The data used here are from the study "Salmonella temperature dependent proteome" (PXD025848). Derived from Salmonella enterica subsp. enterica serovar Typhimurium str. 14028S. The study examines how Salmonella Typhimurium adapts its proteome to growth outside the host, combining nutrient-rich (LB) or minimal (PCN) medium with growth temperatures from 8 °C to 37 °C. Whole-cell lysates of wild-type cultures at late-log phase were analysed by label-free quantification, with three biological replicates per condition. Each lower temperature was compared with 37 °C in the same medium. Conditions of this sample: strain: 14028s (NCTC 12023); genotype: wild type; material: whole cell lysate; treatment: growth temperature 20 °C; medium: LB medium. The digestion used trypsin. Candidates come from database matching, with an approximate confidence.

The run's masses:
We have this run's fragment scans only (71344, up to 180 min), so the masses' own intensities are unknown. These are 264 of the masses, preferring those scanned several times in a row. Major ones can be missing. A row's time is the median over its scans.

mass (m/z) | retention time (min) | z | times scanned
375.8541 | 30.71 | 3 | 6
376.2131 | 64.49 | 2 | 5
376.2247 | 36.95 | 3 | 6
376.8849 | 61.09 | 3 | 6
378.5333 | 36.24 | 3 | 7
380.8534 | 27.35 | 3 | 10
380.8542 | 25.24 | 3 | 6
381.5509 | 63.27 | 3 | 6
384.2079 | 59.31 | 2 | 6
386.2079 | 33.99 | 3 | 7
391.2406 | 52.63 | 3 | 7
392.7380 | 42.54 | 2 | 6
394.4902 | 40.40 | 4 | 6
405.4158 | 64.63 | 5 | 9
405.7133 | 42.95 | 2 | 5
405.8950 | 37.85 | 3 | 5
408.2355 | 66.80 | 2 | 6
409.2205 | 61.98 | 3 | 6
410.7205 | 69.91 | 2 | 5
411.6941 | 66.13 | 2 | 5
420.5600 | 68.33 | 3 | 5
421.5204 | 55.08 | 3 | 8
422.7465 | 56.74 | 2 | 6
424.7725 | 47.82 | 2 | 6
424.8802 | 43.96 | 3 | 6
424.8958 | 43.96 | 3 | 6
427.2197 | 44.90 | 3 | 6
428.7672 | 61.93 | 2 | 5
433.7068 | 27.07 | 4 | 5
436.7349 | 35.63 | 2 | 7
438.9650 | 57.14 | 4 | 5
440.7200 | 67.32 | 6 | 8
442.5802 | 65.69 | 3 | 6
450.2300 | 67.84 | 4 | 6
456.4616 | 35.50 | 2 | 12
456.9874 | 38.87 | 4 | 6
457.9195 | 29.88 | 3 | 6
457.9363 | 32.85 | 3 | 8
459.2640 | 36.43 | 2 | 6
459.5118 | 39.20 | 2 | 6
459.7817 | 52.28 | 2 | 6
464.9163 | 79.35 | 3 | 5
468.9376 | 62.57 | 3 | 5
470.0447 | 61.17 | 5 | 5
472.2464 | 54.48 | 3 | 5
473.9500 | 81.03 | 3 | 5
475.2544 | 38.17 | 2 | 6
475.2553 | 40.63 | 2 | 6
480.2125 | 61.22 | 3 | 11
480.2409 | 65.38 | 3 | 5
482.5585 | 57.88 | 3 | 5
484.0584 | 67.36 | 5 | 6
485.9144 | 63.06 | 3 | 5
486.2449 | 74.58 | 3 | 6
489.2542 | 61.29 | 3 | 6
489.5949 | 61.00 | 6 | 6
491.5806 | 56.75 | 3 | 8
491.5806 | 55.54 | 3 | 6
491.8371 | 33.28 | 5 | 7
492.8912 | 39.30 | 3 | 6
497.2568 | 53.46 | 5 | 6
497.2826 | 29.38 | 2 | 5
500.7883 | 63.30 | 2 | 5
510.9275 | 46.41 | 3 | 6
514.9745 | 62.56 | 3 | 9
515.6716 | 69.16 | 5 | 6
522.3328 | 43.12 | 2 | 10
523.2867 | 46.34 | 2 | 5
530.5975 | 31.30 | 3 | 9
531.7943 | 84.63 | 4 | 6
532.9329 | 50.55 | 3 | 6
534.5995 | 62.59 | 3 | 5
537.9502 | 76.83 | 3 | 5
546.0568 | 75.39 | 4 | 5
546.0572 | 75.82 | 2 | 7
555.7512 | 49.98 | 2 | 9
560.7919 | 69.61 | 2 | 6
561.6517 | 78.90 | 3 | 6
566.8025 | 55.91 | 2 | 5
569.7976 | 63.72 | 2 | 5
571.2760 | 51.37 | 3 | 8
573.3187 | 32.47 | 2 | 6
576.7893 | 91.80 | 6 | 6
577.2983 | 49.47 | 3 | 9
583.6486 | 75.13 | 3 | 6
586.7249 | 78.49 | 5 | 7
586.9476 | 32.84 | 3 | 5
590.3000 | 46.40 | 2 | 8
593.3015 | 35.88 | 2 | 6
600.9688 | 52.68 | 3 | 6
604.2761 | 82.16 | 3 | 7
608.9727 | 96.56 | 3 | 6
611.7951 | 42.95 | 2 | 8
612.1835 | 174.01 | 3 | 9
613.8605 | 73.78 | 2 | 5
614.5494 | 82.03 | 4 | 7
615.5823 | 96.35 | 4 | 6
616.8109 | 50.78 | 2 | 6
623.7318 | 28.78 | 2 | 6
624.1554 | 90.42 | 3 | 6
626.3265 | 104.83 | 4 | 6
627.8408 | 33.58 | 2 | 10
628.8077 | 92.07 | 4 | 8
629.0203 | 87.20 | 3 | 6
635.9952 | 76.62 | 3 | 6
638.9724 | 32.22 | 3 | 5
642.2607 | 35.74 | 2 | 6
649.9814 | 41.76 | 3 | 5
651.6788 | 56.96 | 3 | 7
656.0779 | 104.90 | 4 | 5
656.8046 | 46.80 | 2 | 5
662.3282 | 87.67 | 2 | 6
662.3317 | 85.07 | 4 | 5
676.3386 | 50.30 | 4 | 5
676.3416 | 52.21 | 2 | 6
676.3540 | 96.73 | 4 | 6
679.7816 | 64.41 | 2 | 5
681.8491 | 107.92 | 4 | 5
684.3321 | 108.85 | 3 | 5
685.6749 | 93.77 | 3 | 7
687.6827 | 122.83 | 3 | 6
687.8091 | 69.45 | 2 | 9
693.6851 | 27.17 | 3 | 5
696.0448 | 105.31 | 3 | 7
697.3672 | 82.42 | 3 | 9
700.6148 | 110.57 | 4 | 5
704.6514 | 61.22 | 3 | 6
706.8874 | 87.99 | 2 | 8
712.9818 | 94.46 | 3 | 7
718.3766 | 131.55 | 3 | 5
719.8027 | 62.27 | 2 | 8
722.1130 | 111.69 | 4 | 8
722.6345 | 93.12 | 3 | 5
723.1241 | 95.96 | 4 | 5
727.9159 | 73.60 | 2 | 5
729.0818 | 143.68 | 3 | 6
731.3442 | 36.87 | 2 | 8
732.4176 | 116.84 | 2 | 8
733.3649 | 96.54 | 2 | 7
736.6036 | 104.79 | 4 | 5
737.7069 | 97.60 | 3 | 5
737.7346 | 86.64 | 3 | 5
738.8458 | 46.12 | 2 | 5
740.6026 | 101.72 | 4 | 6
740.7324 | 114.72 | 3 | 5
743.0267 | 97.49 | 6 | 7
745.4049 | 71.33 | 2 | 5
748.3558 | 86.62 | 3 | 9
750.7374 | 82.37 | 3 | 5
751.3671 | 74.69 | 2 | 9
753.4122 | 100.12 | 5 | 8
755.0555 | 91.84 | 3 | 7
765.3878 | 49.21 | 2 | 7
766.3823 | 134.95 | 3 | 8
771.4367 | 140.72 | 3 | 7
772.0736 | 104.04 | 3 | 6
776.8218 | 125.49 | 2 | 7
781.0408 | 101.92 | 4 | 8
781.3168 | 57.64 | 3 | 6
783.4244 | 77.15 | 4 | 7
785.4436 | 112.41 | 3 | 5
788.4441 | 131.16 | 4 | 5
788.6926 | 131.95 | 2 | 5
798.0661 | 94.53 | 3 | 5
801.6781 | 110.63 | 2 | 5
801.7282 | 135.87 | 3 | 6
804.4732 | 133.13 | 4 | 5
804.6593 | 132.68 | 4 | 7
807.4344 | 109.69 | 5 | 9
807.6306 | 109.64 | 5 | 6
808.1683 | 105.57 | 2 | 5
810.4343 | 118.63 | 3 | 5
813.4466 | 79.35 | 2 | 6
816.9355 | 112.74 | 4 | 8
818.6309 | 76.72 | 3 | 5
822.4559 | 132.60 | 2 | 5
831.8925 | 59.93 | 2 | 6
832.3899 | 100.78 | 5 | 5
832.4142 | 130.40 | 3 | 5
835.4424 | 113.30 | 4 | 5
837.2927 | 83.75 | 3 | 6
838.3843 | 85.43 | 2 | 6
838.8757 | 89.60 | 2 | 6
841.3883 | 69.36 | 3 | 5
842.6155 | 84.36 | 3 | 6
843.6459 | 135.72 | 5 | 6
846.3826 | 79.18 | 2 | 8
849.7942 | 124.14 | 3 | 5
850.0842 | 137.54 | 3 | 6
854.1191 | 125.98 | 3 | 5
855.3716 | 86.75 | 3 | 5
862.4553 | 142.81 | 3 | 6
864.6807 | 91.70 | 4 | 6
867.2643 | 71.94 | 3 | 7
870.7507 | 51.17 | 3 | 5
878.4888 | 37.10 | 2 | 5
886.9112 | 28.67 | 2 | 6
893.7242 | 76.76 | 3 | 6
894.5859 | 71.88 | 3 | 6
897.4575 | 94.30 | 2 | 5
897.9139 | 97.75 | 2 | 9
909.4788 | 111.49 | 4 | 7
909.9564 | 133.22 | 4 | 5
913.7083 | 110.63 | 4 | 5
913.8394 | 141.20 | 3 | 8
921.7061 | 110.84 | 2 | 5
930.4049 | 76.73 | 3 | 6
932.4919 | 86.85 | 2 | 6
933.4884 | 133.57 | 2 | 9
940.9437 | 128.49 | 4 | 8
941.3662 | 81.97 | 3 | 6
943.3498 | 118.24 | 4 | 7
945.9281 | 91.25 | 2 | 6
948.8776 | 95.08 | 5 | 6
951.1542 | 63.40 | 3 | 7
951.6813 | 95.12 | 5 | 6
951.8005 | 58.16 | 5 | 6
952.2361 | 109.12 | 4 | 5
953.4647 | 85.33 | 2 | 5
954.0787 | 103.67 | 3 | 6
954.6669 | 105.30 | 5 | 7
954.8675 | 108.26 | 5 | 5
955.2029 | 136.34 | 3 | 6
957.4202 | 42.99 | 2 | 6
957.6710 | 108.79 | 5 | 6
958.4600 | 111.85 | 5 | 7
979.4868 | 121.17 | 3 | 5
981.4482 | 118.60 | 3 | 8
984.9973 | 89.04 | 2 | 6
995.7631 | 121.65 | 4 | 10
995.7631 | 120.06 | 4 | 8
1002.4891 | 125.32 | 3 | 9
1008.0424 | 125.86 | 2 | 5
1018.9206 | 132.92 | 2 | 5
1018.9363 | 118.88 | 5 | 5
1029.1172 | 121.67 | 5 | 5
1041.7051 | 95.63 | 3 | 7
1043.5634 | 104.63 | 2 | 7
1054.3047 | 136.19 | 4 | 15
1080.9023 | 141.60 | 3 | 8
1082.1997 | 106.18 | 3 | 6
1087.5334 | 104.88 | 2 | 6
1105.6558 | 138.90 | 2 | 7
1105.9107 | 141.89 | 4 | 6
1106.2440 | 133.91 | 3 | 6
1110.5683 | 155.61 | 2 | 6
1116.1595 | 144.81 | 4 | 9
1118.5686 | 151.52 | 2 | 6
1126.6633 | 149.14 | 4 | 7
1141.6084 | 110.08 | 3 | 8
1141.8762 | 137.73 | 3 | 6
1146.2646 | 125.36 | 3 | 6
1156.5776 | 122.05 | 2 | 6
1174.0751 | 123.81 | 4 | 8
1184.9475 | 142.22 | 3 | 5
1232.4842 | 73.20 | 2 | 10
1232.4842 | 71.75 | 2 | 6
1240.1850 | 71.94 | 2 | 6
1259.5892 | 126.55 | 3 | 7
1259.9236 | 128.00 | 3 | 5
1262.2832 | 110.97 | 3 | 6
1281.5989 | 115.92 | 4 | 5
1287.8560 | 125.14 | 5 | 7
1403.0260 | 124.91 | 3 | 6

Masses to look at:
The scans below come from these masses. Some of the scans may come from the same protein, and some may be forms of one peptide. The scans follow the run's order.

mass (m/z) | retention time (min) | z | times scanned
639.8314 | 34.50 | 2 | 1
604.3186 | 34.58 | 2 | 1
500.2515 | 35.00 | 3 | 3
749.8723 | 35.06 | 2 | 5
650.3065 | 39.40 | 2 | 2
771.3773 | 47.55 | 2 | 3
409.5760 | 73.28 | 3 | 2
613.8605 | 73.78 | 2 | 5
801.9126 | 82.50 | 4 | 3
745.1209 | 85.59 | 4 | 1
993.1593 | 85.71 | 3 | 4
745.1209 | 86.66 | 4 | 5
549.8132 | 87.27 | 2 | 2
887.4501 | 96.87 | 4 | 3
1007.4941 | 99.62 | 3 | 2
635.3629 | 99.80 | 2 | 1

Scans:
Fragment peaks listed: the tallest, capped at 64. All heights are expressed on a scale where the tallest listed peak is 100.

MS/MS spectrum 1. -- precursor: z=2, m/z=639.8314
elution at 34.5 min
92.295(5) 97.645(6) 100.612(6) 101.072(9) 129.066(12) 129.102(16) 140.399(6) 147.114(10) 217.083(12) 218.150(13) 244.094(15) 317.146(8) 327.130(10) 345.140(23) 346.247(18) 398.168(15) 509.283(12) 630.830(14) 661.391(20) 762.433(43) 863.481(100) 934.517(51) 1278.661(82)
Best candidate: AGDTATTSEVKAK
Match confidence: 0.99
Could also be: none close
From: Osmotically-inducible protein Y (osmY, A0A0F6BBA5)
Peak annotations: 101.072 is a(2), 129.066 is b(2), 129.102 is y(1)-H2O, 147.114 is y(1), 217.083 is internal DT, 218.150 is y(2), 244.094 is b(3), 317.146 is a(4), 327.130 is b(4)-H2O, 345.140 is b(4), 346.247 is y(3), 398.168 is b(5)-H2O, 509.283 is y(10)-H2O^2+, 630.830 is parent-H2O^2+, 661.391 is y(6), 762.433 is y(7), 863.481 is y(8), 934.517 is y(9), 1278.661 is parent

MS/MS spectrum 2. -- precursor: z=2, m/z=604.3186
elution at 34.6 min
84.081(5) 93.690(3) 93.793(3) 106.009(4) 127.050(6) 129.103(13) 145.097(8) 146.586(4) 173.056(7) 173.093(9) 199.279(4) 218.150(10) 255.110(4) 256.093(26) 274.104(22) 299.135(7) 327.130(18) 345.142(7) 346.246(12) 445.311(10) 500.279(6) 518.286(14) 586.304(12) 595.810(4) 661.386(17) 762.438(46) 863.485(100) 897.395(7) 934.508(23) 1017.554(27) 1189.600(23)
Against scan 1, the neutral mass is about 71.03 Da lighter. Shared peaks include that scan's y(2), y(3), y(6), y(7) and y(8).
Best candidate: GDTATTSEVKAK
Match confidence: 0.90
Could also be: none close
From: Osmotically-inducible protein Y (osmY, A0A0F6BBA5)
Peak annotations: 84.081 is Imm-K-NH3, 129.103 is y(1)-H2O, 145.097 is internal TA-CO, 173.056 is b(2), 173.093 is internal TA, 218.150 is y(2), 256.093 is b(3)-H2O, 274.104 is b(3), 327.130 is b(4)-H2O, 345.142 is b(4), 346.246 is y(3), 445.311 is y(4), 518.286 is y(10)^2+, 661.386 is y(6), 762.438 is y(7), 863.485 is y(8), 1017.554 is y(10)-H2O

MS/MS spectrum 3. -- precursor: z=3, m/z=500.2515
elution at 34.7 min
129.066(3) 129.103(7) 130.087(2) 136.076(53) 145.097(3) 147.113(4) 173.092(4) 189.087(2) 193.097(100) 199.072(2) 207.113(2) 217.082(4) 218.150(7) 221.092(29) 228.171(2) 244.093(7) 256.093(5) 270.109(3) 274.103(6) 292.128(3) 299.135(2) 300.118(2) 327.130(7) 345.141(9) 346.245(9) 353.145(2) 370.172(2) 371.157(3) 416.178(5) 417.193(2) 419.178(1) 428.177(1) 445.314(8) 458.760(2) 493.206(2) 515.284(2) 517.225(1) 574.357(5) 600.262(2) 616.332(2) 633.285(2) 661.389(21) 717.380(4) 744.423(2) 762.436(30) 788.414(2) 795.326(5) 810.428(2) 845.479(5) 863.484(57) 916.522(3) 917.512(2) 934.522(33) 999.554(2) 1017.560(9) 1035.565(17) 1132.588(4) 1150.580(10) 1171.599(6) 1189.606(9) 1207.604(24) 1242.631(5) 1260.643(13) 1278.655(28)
Compared with scan 1, this peptide measures about 220.08 Da heavier. The peaks in common include scan 1's y(1), y(2), y(3), y(6), y(7), y(8) and y(9).
Best candidate: GYAGDTATTSEVKAK
Match confidence: 0.99
Could also be: none close
From: Osmotically-inducible protein Y (osmY, A0A0F6BBA5)
Peak annotations: 129.066 is internal AG, 129.103 is y(1)-H2O, 130.087 is y(1)-NH3, 136.076 is Imm-Y, 145.097 is internal TA-CO, 147.113 is y(1), 173.092 is internal TA, 189.087 is internal TS, 193.097 is a(2), 199.072 is internal DT-H2O, 217.082 is internal DT, 218.150 is y(2), 221.092 is b(2), 228.171 is internal VK, 244.093 is internal AGD, 256.093 is internal GDT-H2O, 274.103 is internal GDT, 292.128 is b(3), 345.141 is internal AGDT, 346.245 is y(3), 419.178 is internal TTSE, 445.314 is y(4), 458.760 is y(9)-H2O^2+, 574.357 is y(5), 661.389 is y(6), 744.423 is y(7)-H2O, 762.436 is y(7), 845.479 is y(8)-H2O, 863.484 is y(8), 934.522 is y(9), 1017.560 is y(10)-H2O, 1035.565 is y(10), 1132.588 is y(11)-H2O, 1189.606 is y(12)-H2O, 1260.643 is y(13)-H2O, 1278.655 is y(13)

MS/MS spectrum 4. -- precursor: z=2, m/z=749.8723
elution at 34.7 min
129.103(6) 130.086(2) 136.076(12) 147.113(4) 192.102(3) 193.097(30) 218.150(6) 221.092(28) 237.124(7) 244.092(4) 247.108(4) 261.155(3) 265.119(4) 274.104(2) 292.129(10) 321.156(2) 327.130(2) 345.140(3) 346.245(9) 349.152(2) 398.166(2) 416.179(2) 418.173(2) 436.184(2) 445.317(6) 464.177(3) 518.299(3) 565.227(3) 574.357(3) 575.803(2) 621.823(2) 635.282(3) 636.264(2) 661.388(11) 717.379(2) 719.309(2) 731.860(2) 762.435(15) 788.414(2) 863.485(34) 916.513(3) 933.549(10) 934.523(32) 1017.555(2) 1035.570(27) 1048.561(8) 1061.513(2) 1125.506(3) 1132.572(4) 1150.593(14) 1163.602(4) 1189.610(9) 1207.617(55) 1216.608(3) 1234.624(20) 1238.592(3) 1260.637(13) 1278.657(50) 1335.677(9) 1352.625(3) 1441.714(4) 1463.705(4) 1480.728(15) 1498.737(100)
The same neutral mass as scan 3, at another charge and at about the same time. Shared peaks include that scan's y(4), y(5), y(6), y(7), y(8), y(9), y(10) and y(13).
Best candidate: GYAGDTATTSEVKAK
Match confidence: 0.99
Could also be: none close
From: Osmotically-inducible protein Y (osmY, A0A0F6BBA5)
Peak annotations: 129.103 is y(1)-H2O, 130.086 is y(1)-NH3, 136.076 is Imm-Y, 147.113 is y(1), 193.097 is a(2), 218.150 is y(2), 221.092 is b(2), 244.092 is internal AGD, 274.104 is internal GDT, 292.129 is b(3), 321.156 is a(4), 345.140 is internal AGDT, 346.245 is y(3), 349.152 is b(4), 436.184 is a(5), 445.317 is y(4), 464.177 is b(5), 565.227 is b(6), 574.357 is y(5), 575.803 is y(11)^2+, 636.264 is b(7), 661.388 is y(6), 762.435 is y(7), 863.485 is y(8), 916.513 is y(9)-H2O, 934.523 is y(9), 1017.555 is y(10)-H2O, 1035.570 is y(10), 1150.593 is y(11), 1189.610 is y(12)-H2O, 1207.617 is y(12), 1260.637 is y(13)-H2O, 1278.657 is y(13), 1352.625 is b(14), 1441.714 is y(14), 1498.737 is parent

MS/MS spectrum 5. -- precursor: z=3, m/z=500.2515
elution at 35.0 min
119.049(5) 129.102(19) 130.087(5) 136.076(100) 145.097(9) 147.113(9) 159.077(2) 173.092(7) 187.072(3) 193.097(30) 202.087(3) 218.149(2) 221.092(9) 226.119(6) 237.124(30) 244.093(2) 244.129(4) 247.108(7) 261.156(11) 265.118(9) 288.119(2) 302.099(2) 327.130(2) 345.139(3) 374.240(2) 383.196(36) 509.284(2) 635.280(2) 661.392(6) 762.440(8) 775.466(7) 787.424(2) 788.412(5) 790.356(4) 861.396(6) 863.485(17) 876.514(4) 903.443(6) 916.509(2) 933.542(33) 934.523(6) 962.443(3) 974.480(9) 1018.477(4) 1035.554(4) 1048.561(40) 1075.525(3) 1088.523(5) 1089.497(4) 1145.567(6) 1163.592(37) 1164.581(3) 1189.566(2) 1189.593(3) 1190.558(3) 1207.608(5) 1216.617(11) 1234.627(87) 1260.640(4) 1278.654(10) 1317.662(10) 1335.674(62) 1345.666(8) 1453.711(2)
Same precursor as scan 3 and at about the same time. The peaks in common include scan 3's y(1), y(2), y(6), y(7), y(8), y(9), y(10) and y(13).
Best candidate: GYAGDTATTSEVKAK
Match confidence: 0.99
Could also be: none close
From: Osmotically-inducible protein Y (osmY, A0A0F6BBA5)
Peak annotations: 129.102 is y(1)-H2O, 130.087 is y(1)-NH3, 136.076 is Imm-Y, 147.113 is y(1), 193.097 is a(2), 218.149 is y(2), 221.092 is b(2), 244.093 is internal AGD, 288.119 is internal DTA, 345.139 is internal AGDT, 509.284 is y(10)-H2O^2+, 661.392 is y(6), 762.440 is y(7), 863.485 is y(8), 916.509 is y(9)-H2O, 934.523 is y(9), 1035.554 is y(10), 1189.593 is y(12)-H2O, 1207.608 is y(12), 1260.640 is y(13)-H2O, 1278.654 is y(13)

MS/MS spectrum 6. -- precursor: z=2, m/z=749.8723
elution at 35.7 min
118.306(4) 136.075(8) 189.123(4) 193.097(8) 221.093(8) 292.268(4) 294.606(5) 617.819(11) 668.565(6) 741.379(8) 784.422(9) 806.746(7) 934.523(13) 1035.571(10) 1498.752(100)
Same precursor as scan 4. Shared peaks include scan 4's b(2), y(9) and y(10).
Best candidate: GYAGDTATTSEVKAK
Match confidence: 0.60
Could also be: something unlisted [0.40]
From: Osmotically-inducible protein Y (osmY, A0A0F6BBA5), if the peptide is right
Peak annotations: 136.075 is Imm-Y, 193.097 is a(2), 221.093 is b(2), 934.523 is y(9), 1035.571 is y(10)

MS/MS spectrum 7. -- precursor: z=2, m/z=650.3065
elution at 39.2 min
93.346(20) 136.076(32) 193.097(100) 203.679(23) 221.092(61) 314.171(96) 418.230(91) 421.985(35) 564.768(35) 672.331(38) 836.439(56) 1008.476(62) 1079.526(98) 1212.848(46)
Against scan 4, the neutral mass is about 199.13 Da lighter. Recurring here: that scan's b(2). Moved by the same mass: that scan's y(10) to 836.439 (y(8) here), y(12) to 1008.476 (y(10) here), y(13) to 1079.526 (y(11) here).
Best candidate: GYAGDTATTSEVK
Match confidence: 0.90
Could also be: none close
From: Osmotically-inducible protein Y (osmY, A0A0F6BBA5)
Peak annotations: 136.076 is Imm-Y, 193.097 is a(2), 221.092 is b(2), 836.439 is y(8), 1008.476 is y(10), 1079.526 is y(11)

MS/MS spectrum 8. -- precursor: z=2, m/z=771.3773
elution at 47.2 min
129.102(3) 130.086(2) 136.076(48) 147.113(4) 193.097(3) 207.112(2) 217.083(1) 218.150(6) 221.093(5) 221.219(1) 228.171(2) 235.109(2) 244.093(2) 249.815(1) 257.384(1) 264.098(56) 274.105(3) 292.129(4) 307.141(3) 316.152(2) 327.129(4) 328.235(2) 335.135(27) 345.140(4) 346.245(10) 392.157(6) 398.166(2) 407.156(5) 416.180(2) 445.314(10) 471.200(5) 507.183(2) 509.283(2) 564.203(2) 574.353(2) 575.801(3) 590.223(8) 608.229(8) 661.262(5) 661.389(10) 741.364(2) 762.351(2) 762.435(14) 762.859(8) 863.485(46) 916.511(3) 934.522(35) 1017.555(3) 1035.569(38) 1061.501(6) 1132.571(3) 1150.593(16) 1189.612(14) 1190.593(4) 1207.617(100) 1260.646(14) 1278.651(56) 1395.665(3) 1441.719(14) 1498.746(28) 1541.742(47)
Relative to scan 3, the neutral mass is about 43.01 Da heavier. The peaks in common include that scan's y(4), y(5), y(6), y(7), y(8), y(9), y(10) and y(13). Moved by the same mass: that scan's b(2) to 264.098, b(3) to 335.135.
Best candidate: (+43.01)-GYAGDTATTSEVKAK
Match confidence: 0.85
Could also be: something unlisted [0.15]
From: Osmotically-inducible protein Y (osmY, A0A0F6BBA5)
Peak annotations: 129.102 is y(1)-H2O, 130.086 is y(1)-NH3, 136.076 is Imm-Y, 147.113 is y(1), 207.112 is internal YA-CO, 217.083 is internal DT, 218.150 is y(2), 228.171 is internal VK, 235.109 is internal YA, 244.093 is internal AGD, 264.098 is b(2), 274.105 is internal GDT, 292.129 is internal YAG, 307.141 is a(3), 316.152 is internal SEV, 328.235 is y(3)-H2O, 335.135 is b(3), 345.140 is internal AGDT, 346.245 is y(3), 392.157 is b(4), 407.156 is internal YAGD, 445.314 is y(4), 507.183 is b(5), 509.283 is y(10)-H2O^2+, 574.353 is y(5), 575.801 is y(11)^2+, 590.223 is b(6)-H2O, 608.229 is b(6), 661.262 is b(7)-H2O, 661.389 is y(6), 762.435 is y(7), 762.859 is parent-NH3^2+, 863.485 is y(8), 916.511 is y(9)-H2O, 934.522 is y(9), 1017.555 is y(10)-H2O, 1035.569 is y(10), 1150.593 is y(11), 1189.612 is y(12)-H2O, 1190.593 is y(12)-NH3, 1207.617 is y(12), 1260.646 is y(13)-H2O, 1278.651 is y(13), 1441.719 is y(14), 1541.742 is parent

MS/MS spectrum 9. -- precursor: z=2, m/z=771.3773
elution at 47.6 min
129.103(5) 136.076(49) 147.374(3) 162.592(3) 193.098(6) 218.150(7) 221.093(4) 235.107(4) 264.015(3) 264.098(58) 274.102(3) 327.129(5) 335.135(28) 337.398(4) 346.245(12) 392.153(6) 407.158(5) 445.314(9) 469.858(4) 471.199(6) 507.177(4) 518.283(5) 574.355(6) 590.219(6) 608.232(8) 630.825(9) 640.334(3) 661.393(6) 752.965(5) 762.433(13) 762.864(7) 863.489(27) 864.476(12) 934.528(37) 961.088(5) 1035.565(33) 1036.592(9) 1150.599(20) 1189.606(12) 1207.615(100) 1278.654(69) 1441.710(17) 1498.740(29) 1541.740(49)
Same precursor as scan 8 and at about the same time. Shared peaks include that scan's y(7), y(8), y(9), y(10), y(11), y(12), y(13) and y(14).
Best candidate: (+43.01)-GYAGDTATTSEVKAK
Match confidence: 0.85
Could also be: something unlisted [0.15]
From: Osmotically-inducible protein Y (osmY, A0A0F6BBA5)
Peak annotations: 129.103 is y(1)-H2O, 136.076 is Imm-Y, 218.150 is y(2), 235.107 is internal YA, 264.098 is b(2), 274.102 is internal GDT, 335.135 is b(3), 346.245 is y(3), 392.153 is b(4), 407.158 is internal YAGD, 445.314 is y(4), 507.177 is b(5), 518.283 is y(10)^2+, 574.355 is y(5), 590.219 is b(6)-H2O, 608.232 is b(6), 630.825 is y(13)-H2O^2+, 661.393 is y(6), 762.433 is y(7), 762.864 is parent-NH3^2+, 863.489 is y(8), 934.528 is y(9), 1035.565 is y(10), 1150.599 is y(11), 1189.606 is y(12)-H2O, 1207.615 is y(12), 1278.654 is y(13), 1441.710 is y(14), 1541.740 is parent

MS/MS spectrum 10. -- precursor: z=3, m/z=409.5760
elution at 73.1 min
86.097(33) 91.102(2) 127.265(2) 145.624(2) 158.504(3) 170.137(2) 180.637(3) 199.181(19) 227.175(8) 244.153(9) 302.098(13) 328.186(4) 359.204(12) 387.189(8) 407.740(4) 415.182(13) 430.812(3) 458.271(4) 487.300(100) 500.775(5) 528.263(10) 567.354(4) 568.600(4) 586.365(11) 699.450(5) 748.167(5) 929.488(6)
Best candidate: LLADDLVPSRK
Match confidence: 0.99
Could also be: none close
From: Osmotically-inducible protein Y (osmY, A0A0F6BBA5)
Peak annotations: 86.097 is Imm-L/I, 199.181 is a(2), 227.175 is b(2), 244.153 is y(4)^2+, 302.098 is internal ADD, 328.186 is internal DLV, 407.740 is y(7)^2+, 415.182 is internal LADD, 487.300 is y(4), 500.775 is y(9)^2+, 528.263 is b(5), 586.365 is y(5), 699.450 is y(6), 929.488 is y(8)

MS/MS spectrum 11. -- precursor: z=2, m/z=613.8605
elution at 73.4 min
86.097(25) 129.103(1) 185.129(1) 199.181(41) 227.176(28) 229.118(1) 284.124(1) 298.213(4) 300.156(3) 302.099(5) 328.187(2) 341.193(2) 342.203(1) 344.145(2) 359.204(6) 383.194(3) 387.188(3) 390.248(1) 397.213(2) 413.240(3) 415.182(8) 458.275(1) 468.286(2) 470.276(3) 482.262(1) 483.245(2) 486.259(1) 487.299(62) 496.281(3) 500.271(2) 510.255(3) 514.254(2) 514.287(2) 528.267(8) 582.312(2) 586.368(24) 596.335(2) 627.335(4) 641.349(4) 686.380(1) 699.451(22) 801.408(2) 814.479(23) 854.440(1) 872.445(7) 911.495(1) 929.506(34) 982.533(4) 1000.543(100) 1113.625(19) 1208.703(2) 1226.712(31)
Same neutral mass as scan 10, at another charge and at about the same time. Recurring here: scan 10's b(2), b(5), y(4), y(5), y(6) and y(8).
Best candidate: LLADDLVPSRK
Match confidence: 0.99
Could also be: none close
From: Osmotically-inducible protein Y (osmY, A0A0F6BBA5)
Peak annotations: 86.097 is Imm-L/I, 129.103 is y(1)-H2O, 185.129 is internal LA, 199.181 is a(2), 227.176 is b(2), 229.118 is internal DL, 298.213 is b(3), 300.156 is internal LAD, 302.099 is internal ADD, 328.187 is internal DLV, 341.193 is internal PSR, 344.145 is internal DDL, 390.248 is y(3), 413.240 is b(4), 415.182 is internal LADD, 470.276 is y(4)-NH3, 487.299 is y(4), 500.271 is a(5), 510.255 is b(5)-H2O, 528.267 is b(5), 586.368 is y(5), 641.349 is b(6), 699.451 is y(6), 814.479 is y(7), 911.495 is y(8)-H2O, 929.506 is y(8), 982.533 is y(9)-H2O, 1000.543 is y(9), 1113.625 is y(10), 1226.712 is parent

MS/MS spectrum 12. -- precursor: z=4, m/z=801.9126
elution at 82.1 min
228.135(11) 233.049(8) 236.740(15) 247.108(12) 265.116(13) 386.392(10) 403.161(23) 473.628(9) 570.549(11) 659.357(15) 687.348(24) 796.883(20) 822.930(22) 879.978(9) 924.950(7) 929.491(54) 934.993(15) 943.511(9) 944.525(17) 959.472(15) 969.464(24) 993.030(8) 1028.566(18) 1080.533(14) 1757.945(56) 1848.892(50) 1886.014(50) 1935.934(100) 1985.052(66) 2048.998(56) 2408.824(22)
Best candidate: VKVETTDGVVQLSGTVETQEQSDRAESIAK
Match confidence: 0.60
Could also be: something unlisted [0.40]
From: Osmotically-inducible protein Y (osmY, A0A0F6BBA5), if the peptide is right
Peak annotations: 228.135 is internal VQ, 924.950 is y(17)^2+, 929.491 is b(9), 959.472 is y(9)-NH3, 1028.566 is b(10), 1080.533 is y(20)-NH3^2+, 1848.892 is y(17), 1935.934 is y(18), 2048.998 is y(19)

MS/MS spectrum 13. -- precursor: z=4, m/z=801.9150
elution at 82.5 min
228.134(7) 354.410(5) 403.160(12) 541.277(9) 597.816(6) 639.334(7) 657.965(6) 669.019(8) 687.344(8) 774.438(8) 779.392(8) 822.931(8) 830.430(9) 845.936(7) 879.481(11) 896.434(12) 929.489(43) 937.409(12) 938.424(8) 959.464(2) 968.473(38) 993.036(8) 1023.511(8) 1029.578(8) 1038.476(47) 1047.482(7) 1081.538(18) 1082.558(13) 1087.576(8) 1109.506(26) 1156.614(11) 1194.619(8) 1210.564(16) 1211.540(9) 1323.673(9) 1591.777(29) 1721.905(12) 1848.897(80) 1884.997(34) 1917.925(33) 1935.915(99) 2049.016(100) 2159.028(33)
Best candidate: VKVETTDGVVQLSGTVETQEQSDRAESIAK
Match confidence: 0.90
Could also be: none close
From: Osmotically-inducible protein Y (osmY, A0A0F6BBA5)
Peak annotations: 228.134 is internal VQ, 774.438 is y(7), 830.430 is b(8), 896.434 is y(16)^2+, 929.489 is b(9), 959.464 is y(9)-NH3, 968.473 is y(18)^2+, 1156.614 is b(11), 1591.777 is y(14), 1848.897 is y(17), 1917.925 is y(18)-H2O, 1935.915 is y(18), 2049.016 is y(19), 2159.028 is y(20)-H2O

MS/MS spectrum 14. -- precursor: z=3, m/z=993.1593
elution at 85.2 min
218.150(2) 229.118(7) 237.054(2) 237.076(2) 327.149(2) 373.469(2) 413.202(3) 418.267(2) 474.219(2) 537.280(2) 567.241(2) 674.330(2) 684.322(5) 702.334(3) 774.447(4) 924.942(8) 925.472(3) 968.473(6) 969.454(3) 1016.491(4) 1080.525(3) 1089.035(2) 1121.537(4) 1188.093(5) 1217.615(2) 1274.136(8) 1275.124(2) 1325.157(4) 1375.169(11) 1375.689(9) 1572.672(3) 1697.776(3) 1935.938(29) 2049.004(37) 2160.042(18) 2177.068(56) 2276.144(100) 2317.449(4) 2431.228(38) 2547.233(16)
Compared with scan 13, this peptide measures about 227.17 Da lighter. Shared peaks include that scan's y(7), y(18), y(18)^2+ and y(19).
Best candidate: VETTDGVVQLSGTVETQEQSDRAESIAK
Match confidence: 0.90
Could also be: none close
From: Osmotically-inducible protein Y (osmY, A0A0F6BBA5)
Peak annotations: 218.150 is y(2), 229.118 is b(2), 413.202 is b(4)-H2O, 418.267 is y(4), 684.322 is b(7)-H2O, 702.334 is b(7), 774.447 is y(7), 924.942 is y(17)^2+, 968.473 is y(18)^2+, 1016.491 is y(19)-NH3^2+, 1080.525 is y(20)-NH3^2+, 1089.035 is y(20)^2+, 1188.093 is y(22)^2+, 1274.136 is y(24)^2+, 1375.169 is y(26)^2+, 1935.938 is y(18), 2049.004 is y(19), 2160.042 is y(20)-NH3, 2177.068 is y(20), 2276.144 is y(21), 2547.233 is y(24)

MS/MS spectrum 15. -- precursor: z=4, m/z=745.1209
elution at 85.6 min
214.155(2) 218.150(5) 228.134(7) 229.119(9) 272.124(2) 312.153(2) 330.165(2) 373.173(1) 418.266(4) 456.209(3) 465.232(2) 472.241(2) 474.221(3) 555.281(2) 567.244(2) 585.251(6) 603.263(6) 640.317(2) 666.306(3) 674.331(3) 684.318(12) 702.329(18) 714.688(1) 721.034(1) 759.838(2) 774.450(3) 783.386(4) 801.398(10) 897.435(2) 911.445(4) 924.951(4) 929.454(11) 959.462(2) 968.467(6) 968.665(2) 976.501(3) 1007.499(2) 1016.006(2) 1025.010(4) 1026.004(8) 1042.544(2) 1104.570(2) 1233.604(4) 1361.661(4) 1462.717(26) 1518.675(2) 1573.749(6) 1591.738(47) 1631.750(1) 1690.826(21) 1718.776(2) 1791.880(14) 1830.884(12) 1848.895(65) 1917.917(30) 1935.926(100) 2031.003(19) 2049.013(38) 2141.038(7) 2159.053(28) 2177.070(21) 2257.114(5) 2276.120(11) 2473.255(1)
The same neutral mass as scan 14, at another charge and at about the same time. The peaks in common include that scan's y(4), y(7), y(17)^2+, y(18), y(18)^2+, y(19), y(20) and y(21).
Best candidate: VETTDGVVQLSGTVETQEQSDRAESIAK
Match confidence: 0.99
Could also be: none close
From: Osmotically-inducible protein Y (osmY, A0A0F6BBA5)
Peak annotations: 218.150 is y(2), 228.134 is internal VQ, 229.119 is b(2), 272.124 is internal DGV, 312.153 is b(3)-H2O, 330.165 is b(3), 373.173 is internal TDGV, 418.266 is y(4), 585.251 is b(6)-H2O, 603.263 is b(6), 684.318 is b(7)-H2O, 702.329 is b(7), 774.450 is y(7), 783.386 is b(8)-H2O, 801.398 is b(8), 911.445 is b(9)-H2O, 924.951 is y(17)^2+, 929.454 is b(9), 968.467 is y(18)^2+, 976.501 is y(9), 1016.006 is y(19)-H2O^2+, 1025.010 is y(19)^2+, 1042.544 is b(10), 1104.570 is y(10), 1233.604 is y(11), 1361.661 is y(12), 1462.717 is y(13), 1573.749 is y(14)-H2O, 1690.826 is y(15), 1791.880 is y(16), 1830.884 is y(17)-H2O, 1848.895 is y(17), 1917.917 is y(18)-H2O, 1935.926 is y(18), 2031.003 is y(19)-H2O, 2049.013 is y(19), 2159.053 is y(20)-H2O, 2177.070 is y(20), 2276.120 is y(21)

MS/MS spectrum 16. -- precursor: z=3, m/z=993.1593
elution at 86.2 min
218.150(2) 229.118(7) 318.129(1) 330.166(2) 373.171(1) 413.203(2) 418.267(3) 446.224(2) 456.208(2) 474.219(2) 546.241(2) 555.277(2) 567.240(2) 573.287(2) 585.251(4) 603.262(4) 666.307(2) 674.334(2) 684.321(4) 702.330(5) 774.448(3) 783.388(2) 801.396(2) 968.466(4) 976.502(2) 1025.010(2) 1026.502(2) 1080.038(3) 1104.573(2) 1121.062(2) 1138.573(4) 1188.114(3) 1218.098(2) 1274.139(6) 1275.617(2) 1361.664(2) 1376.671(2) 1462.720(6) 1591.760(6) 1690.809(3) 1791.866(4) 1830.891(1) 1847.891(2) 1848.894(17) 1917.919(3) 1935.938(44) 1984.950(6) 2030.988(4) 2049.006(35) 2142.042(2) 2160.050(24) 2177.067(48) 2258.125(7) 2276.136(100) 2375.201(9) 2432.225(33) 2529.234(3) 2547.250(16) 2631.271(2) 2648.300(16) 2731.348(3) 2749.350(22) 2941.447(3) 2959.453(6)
The same precursor as scan 14. The peaks in common include scan 14's y(18), y(18)^2+, y(19), y(20), y(21), y(22)^2+, y(24) and y(24)^2+.
Best candidate: VETTDGVVQLSGTVETQEQSDRAESIAK
Match confidence: 0.99
Could also be: none close
From: Osmotically-inducible protein Y (osmY, A0A0F6BBA5)
Peak annotations: 218.150 is y(2), 229.118 is b(2), 318.129 is internal TTD, 330.166 is b(3), 373.171 is internal TDGV, 413.203 is b(4)-H2O, 418.267 is y(4), 546.241 is b(5), 585.251 is b(6)-H2O, 603.262 is b(6), 674.334 is a(7), 684.321 is b(7)-H2O, 702.330 is b(7), 774.448 is y(7), 783.388 is b(8)-H2O, 801.396 is b(8), 968.466 is y(18)^2+, 976.502 is y(9), 1025.010 is y(19)^2+, 1080.038 is y(20)-H2O^2+, 1104.573 is y(10), 1138.573 is y(21)^2+, 1188.114 is y(22)^2+, 1274.139 is y(24)^2+, 1361.664 is y(12), 1462.720 is y(13), 1591.760 is y(14), 1791.866 is y(16), 1830.891 is y(17)-H2O, 1848.894 is y(17), 1917.919 is y(18)-H2O, 1935.938 is y(18), 1984.950 is b(19)-NH3, 2030.988 is y(19)-H2O, 2049.006 is y(19), 2160.050 is y(20)-NH3, 2177.067 is y(20), 2258.125 is y(21)-H2O, 2276.136 is y(21), 2375.201 is y(22), 2432.225 is y(23), 2529.234 is y(24)-H2O, 2547.250 is y(24), 2631.271 is y(25)-NH3, 2648.300 is y(25), 2731.348 is y(26)-H2O, 2749.350 is y(26)

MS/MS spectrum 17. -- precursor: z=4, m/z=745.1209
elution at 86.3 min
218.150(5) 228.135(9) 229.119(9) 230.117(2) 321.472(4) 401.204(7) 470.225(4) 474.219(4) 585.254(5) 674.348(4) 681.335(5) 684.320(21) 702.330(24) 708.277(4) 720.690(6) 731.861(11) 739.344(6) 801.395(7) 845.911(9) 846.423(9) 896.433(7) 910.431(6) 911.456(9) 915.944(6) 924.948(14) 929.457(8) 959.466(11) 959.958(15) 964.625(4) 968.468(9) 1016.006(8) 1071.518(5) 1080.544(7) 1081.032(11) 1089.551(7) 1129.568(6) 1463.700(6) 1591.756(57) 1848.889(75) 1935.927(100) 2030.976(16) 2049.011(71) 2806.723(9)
The same precursor as scan 15. Shared peaks include that scan's b(8), b(9), y(2), y(17), y(17)^2+, y(18), y(18)^2+ and y(19).
Best candidate: VETTDGVVQLSGTVETQEQSDRAESIAK
Match confidence: 0.90
Could also be: none close
From: Osmotically-inducible protein Y (osmY, A0A0F6BBA5)
Peak annotations: 218.150 is y(2), 228.135 is internal VQ, 229.119 is b(2), 401.204 is internal AESI, 585.254 is b(6)-H2O, 681.335 is y(12)^2+, 684.320 is b(7)-H2O, 702.330 is b(7), 731.861 is y(13)^2+, 801.395 is b(8), 845.911 is y(15)^2+, 896.433 is y(16)^2+, 911.456 is b(9)-H2O, 915.944 is y(17)-H2O^2+, 924.948 is y(17)^2+, 929.457 is b(9), 959.466 is y(9)-NH3, 959.958 is y(18)-NH3^2+, 968.468 is y(18)^2+, 1016.006 is y(19)-H2O^2+, 1129.568 is b(11), 1591.756 is y(14), 1848.889 is y(17), 1935.927 is y(18), 2030.976 is y(19)-H2O, 2049.011 is y(19)

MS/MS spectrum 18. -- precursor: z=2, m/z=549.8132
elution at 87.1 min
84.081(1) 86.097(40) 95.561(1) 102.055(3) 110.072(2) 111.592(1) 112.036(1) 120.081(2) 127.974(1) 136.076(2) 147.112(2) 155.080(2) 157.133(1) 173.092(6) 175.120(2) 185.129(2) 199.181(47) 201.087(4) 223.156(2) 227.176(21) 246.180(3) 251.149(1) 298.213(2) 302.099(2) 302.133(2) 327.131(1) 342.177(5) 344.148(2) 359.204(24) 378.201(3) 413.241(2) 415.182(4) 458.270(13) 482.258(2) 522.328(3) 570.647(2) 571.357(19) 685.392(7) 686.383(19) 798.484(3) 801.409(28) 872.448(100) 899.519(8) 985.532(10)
Relative to scan 10, this peptide measures about 128.09 Da lighter. Shared peaks include scan 10's b(2). Moved by the same mass: scan 10's y(4) to 359.204 (y(3) here), y(5) to 458.270 (y(4) here), y(6) to 571.357 (y(5) here), y(8) to 801.409 (y(7) here).
Best candidate: LLADDLVPSR
Match confidence: 0.99
Could also be: none close
From: Osmotically-inducible protein Y (osmY, A0A0F6BBA5)
Peak annotations: 86.097 is Imm-L/I, 157.133 is internal LA-CO, 175.120 is y(1), 185.129 is internal LA, 199.181 is a(2), 227.176 is b(2), 298.213 is b(3), 302.099 is internal ADD, 342.177 is y(3)-NH3, 344.148 is internal DDL, 359.204 is y(3), 413.241 is b(4), 415.182 is internal LADD, 458.270 is y(4), 571.357 is y(5), 686.383 is y(6), 801.409 is y(7), 872.448 is y(8), 985.532 is y(9)
Likely co-fragmented peptide: AETLYYIVK (2+, m/z 550.31): 147.112 is y(1), 201.087 is b(2), 246.180 is y(2), 302.133 is b(3), 522.328 is y(4), 685.392 is y(5), 899.519 is y(7)

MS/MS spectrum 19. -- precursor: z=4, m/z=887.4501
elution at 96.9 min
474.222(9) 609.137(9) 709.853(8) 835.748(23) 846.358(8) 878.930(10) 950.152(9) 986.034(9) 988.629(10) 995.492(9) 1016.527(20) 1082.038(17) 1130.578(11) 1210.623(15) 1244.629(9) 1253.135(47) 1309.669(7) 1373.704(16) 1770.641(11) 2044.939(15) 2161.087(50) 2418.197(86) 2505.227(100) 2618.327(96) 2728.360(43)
Relative to scan 14, this peptide measures about 569.32 Da heavier. Moved by the same mass, divided by the ion's charge: that scan's y(18) to 2505.227 (y(24) here), y(18)^2+ to 1253.135 (y(24)^2+ here), y(19) to 2618.327 (y(25) here), y(20)^2+ to 1373.704 (y(26)^2+ here).
Best candidate: VETTDGVVQLSGTVETQEQSDRAESIAKAVDGVK
Match confidence: 0.60
Could also be: something unlisted [0.40]
From: Osmotically-inducible protein Y (osmY, A0A0F6BBA5), if the peptide is right
Peak annotations: 835.748 is y(24)^3+, 1016.527 is y(19)^2+, 1130.578 is y(21)^2+, 1244.629 is y(24)-NH3^2+, 1253.135 is y(24)^2+, 1309.669 is y(25)^2+, 1373.704 is y(26)^2+, 2161.087 is y(20), 2418.197 is y(23), 2505.227 is y(24), 2618.327 is y(25), 2728.360 is y(26)-H2O

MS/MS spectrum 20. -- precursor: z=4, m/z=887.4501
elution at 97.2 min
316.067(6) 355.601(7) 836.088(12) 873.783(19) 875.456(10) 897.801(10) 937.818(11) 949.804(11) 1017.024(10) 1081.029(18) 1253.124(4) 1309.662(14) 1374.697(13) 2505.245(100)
Relative to scan 16, the neutral mass is about 569.32 Da heavier. Moved by the same mass, divided by the ion's charge: that scan's y(18) to 2505.245 (y(24) here), y(18)^2+ to 1253.124 (y(24)^2+ here), y(19)^2+ to 1309.662 (y(25)^2+ here).
Best candidate: VETTDGVVQLSGTVETQEQSDRAESIAKAVDGVK
Match confidence: 0.60
Could also be: something unlisted [0.40]
From: Osmotically-inducible protein Y (osmY, A0A0F6BBA5), if the peptide is right
Peak annotations: 1081.029 is y(20)^2+, 1253.124 is y(24)^2+, 1309.662 is y(25)^2+, 2505.245 is y(24)

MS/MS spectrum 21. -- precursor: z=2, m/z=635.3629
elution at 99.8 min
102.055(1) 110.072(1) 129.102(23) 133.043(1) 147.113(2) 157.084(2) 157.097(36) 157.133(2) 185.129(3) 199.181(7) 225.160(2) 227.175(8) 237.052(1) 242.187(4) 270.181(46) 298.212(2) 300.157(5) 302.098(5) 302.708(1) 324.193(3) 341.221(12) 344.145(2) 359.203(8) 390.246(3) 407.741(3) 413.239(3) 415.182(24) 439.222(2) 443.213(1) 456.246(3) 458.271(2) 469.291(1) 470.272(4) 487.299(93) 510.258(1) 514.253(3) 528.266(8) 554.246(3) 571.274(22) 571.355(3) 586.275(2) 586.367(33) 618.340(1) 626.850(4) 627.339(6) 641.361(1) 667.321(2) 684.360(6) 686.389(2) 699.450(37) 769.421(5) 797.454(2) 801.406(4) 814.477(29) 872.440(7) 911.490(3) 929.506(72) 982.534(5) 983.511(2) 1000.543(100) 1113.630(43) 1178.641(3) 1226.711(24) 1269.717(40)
Relative to scan 11, the neutral mass is about 43.00 Da heavier. The peaks in common include scan 11's y(3), y(4), y(5), y(6), y(7), y(8), y(9) and y(10). Shifted by that mass: that scan's b(2) to 270.181, b(3) to 341.221, b(4) to 456.246, b(5) to 571.274, b(6) to 684.360.
Best candidate: (+43.01)-LLADDLVPSRK
Match confidence: 0.75
Could also be: something unlisted [0.25]
From: Osmotically-inducible protein Y (osmY, A0A0F6BBA5), if the peptide is right
Peak annotations: 129.102 is a(1), 147.113 is y(1), 157.097 is b(1), 157.133 is internal LA-CO, 185.129 is internal LA, 242.187 is a(2), 270.181 is b(2), 300.157 is internal LAD, 302.098 is internal ADD, 341.221 is b(3), 344.145 is internal DDL, 390.246 is y(3), 407.741 is y(7)^2+, 415.182 is internal LADD, 443.213 is internal DDLV, 456.246 is b(4), 469.291 is y(4)-H2O, 470.272 is y(4)-NH3, 487.299 is y(4), 571.274 is b(5), 586.367 is y(5), 626.850 is parent-NH3^2+, 684.360 is b(6), 699.450 is y(6), 797.454 is y(7)-NH3, 814.477 is y(7), 911.490 is y(8)-H2O, 929.506 is y(8), 982.534 is y(9)-H2O, 983.511 is y(9)-NH3, 1000.543 is y(9), 1113.630 is y(10), 1269.717 is parent

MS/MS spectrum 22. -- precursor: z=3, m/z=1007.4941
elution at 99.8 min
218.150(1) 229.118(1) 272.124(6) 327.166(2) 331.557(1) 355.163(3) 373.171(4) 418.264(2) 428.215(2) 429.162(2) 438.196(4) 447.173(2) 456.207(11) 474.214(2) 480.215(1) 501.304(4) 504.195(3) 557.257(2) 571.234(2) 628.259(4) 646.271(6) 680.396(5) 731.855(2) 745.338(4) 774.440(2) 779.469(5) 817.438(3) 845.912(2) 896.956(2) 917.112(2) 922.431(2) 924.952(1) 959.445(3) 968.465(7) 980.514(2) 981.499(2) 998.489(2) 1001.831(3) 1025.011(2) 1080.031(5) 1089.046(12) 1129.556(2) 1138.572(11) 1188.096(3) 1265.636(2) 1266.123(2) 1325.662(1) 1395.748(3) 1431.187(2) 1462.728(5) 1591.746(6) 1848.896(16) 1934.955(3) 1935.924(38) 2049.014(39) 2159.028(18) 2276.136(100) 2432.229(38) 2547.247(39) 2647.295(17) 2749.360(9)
Against scan 14, the neutral mass is about 43.00 Da heavier. Recurring here: scan 14's y(17)^2+, y(18), y(18)^2+, y(19), y(20)^2+, y(21), y(22)^2+ and y(24). Moved by the same mass: scan 14's b(2) to 272.124, b(7) to 745.338.
Best candidate: (+43.01)-VETTDGVVQLSGTVETQEQSDRAESIAK
Match confidence: 0.85
Could also be: something unlisted [0.15]
From: Osmotically-inducible protein Y (osmY, A0A0F6BBA5)
Peak annotations: 218.150 is y(2), 229.118 is internal VE, 272.124 is b(2), 355.163 is b(3)-H2O, 373.171 is b(3), 418.264 is y(4), 447.173 is internal ETTD, 456.207 is b(4)-H2O, 474.214 is b(4), 571.234 is b(5)-H2O, 628.259 is b(6)-H2O, 646.271 is b(6), 731.855 is y(13)^2+, 745.338 is b(7), 774.440 is y(7), 845.912 is y(15)^2+, 924.952 is y(17)^2+, 959.445 is y(18)-H2O^2+, 968.465 is y(18)^2+, 1001.831 is parent-NH3^3+, 1025.011 is y(19)^2+, 1080.031 is y(20)-H2O^2+, 1089.046 is y(20)^2+, 1129.556 is y(21)-H2O^2+, 1138.572 is y(21)^2+, 1188.096 is y(22)^2+, 1265.636 is y(24)-NH3^2+, 1431.187 is y(27)-NH3^2+, 1462.728 is y(13), 1591.746 is y(14), 1848.896 is y(17), 1935.924 is y(18), 2049.014 is y(19), 2159.028 is y(20)-H2O, 2276.136 is y(21), 2432.229 is y(23), 2547.247 is y(24), 2749.360 is y(26)

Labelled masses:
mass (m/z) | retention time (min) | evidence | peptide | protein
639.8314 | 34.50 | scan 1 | AGDTATTSEVKAK | osmY
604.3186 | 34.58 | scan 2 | GDTATTSEVKAK | osmY
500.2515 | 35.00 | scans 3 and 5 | GYAGDTATTSEVKAK | osmY
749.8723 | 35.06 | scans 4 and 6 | GYAGDTATTSEVKAK | osmY
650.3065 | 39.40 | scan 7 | GYAGDTATTSEVK | osmY
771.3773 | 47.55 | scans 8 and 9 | (+43.01)-GYAGDTATTSEVKAK | osmY
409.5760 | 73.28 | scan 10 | LLADDLVPSRK | osmY
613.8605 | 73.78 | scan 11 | LLADDLVPSRK | osmY
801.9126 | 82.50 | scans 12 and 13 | VKVETTDGVVQLSGTVETQEQSDRAESIAK | osmY
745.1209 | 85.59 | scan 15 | VETTDGVVQLSGTVETQEQSDRAESIAK | osmY
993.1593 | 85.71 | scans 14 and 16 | VETTDGVVQLSGTVETQEQSDRAESIAK | osmY
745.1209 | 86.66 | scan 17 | VETTDGVVQLSGTVETQEQSDRAESIAK | osmY
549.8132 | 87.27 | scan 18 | LLADDLVPSR | osmY
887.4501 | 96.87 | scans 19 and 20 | VETTDGVVQLSGTVETQEQSDRAESIAKAVDGVK (uncertain) | osmY, if the peptide is right
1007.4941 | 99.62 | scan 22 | (+43.01)-VETTDGVVQLSGTVETQEQSDRAESIAK | osmY
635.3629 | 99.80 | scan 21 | (+43.01)-LLADDLVPSRK (uncertain) | osmY, if the peptide is right

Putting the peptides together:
- Scans 1, 2, 3, 4, 5, 7, 8, 9, 10, 11, 13, 14, 15, 16, 17, 18 and 22: 8 peptides of Osmotically-inducible protein Y (osmY, A0A0F6BBA5). These scans cover residues 135-190 of its 205 residues. Scans 6, 12, 19, 20 and 21 may belong here too.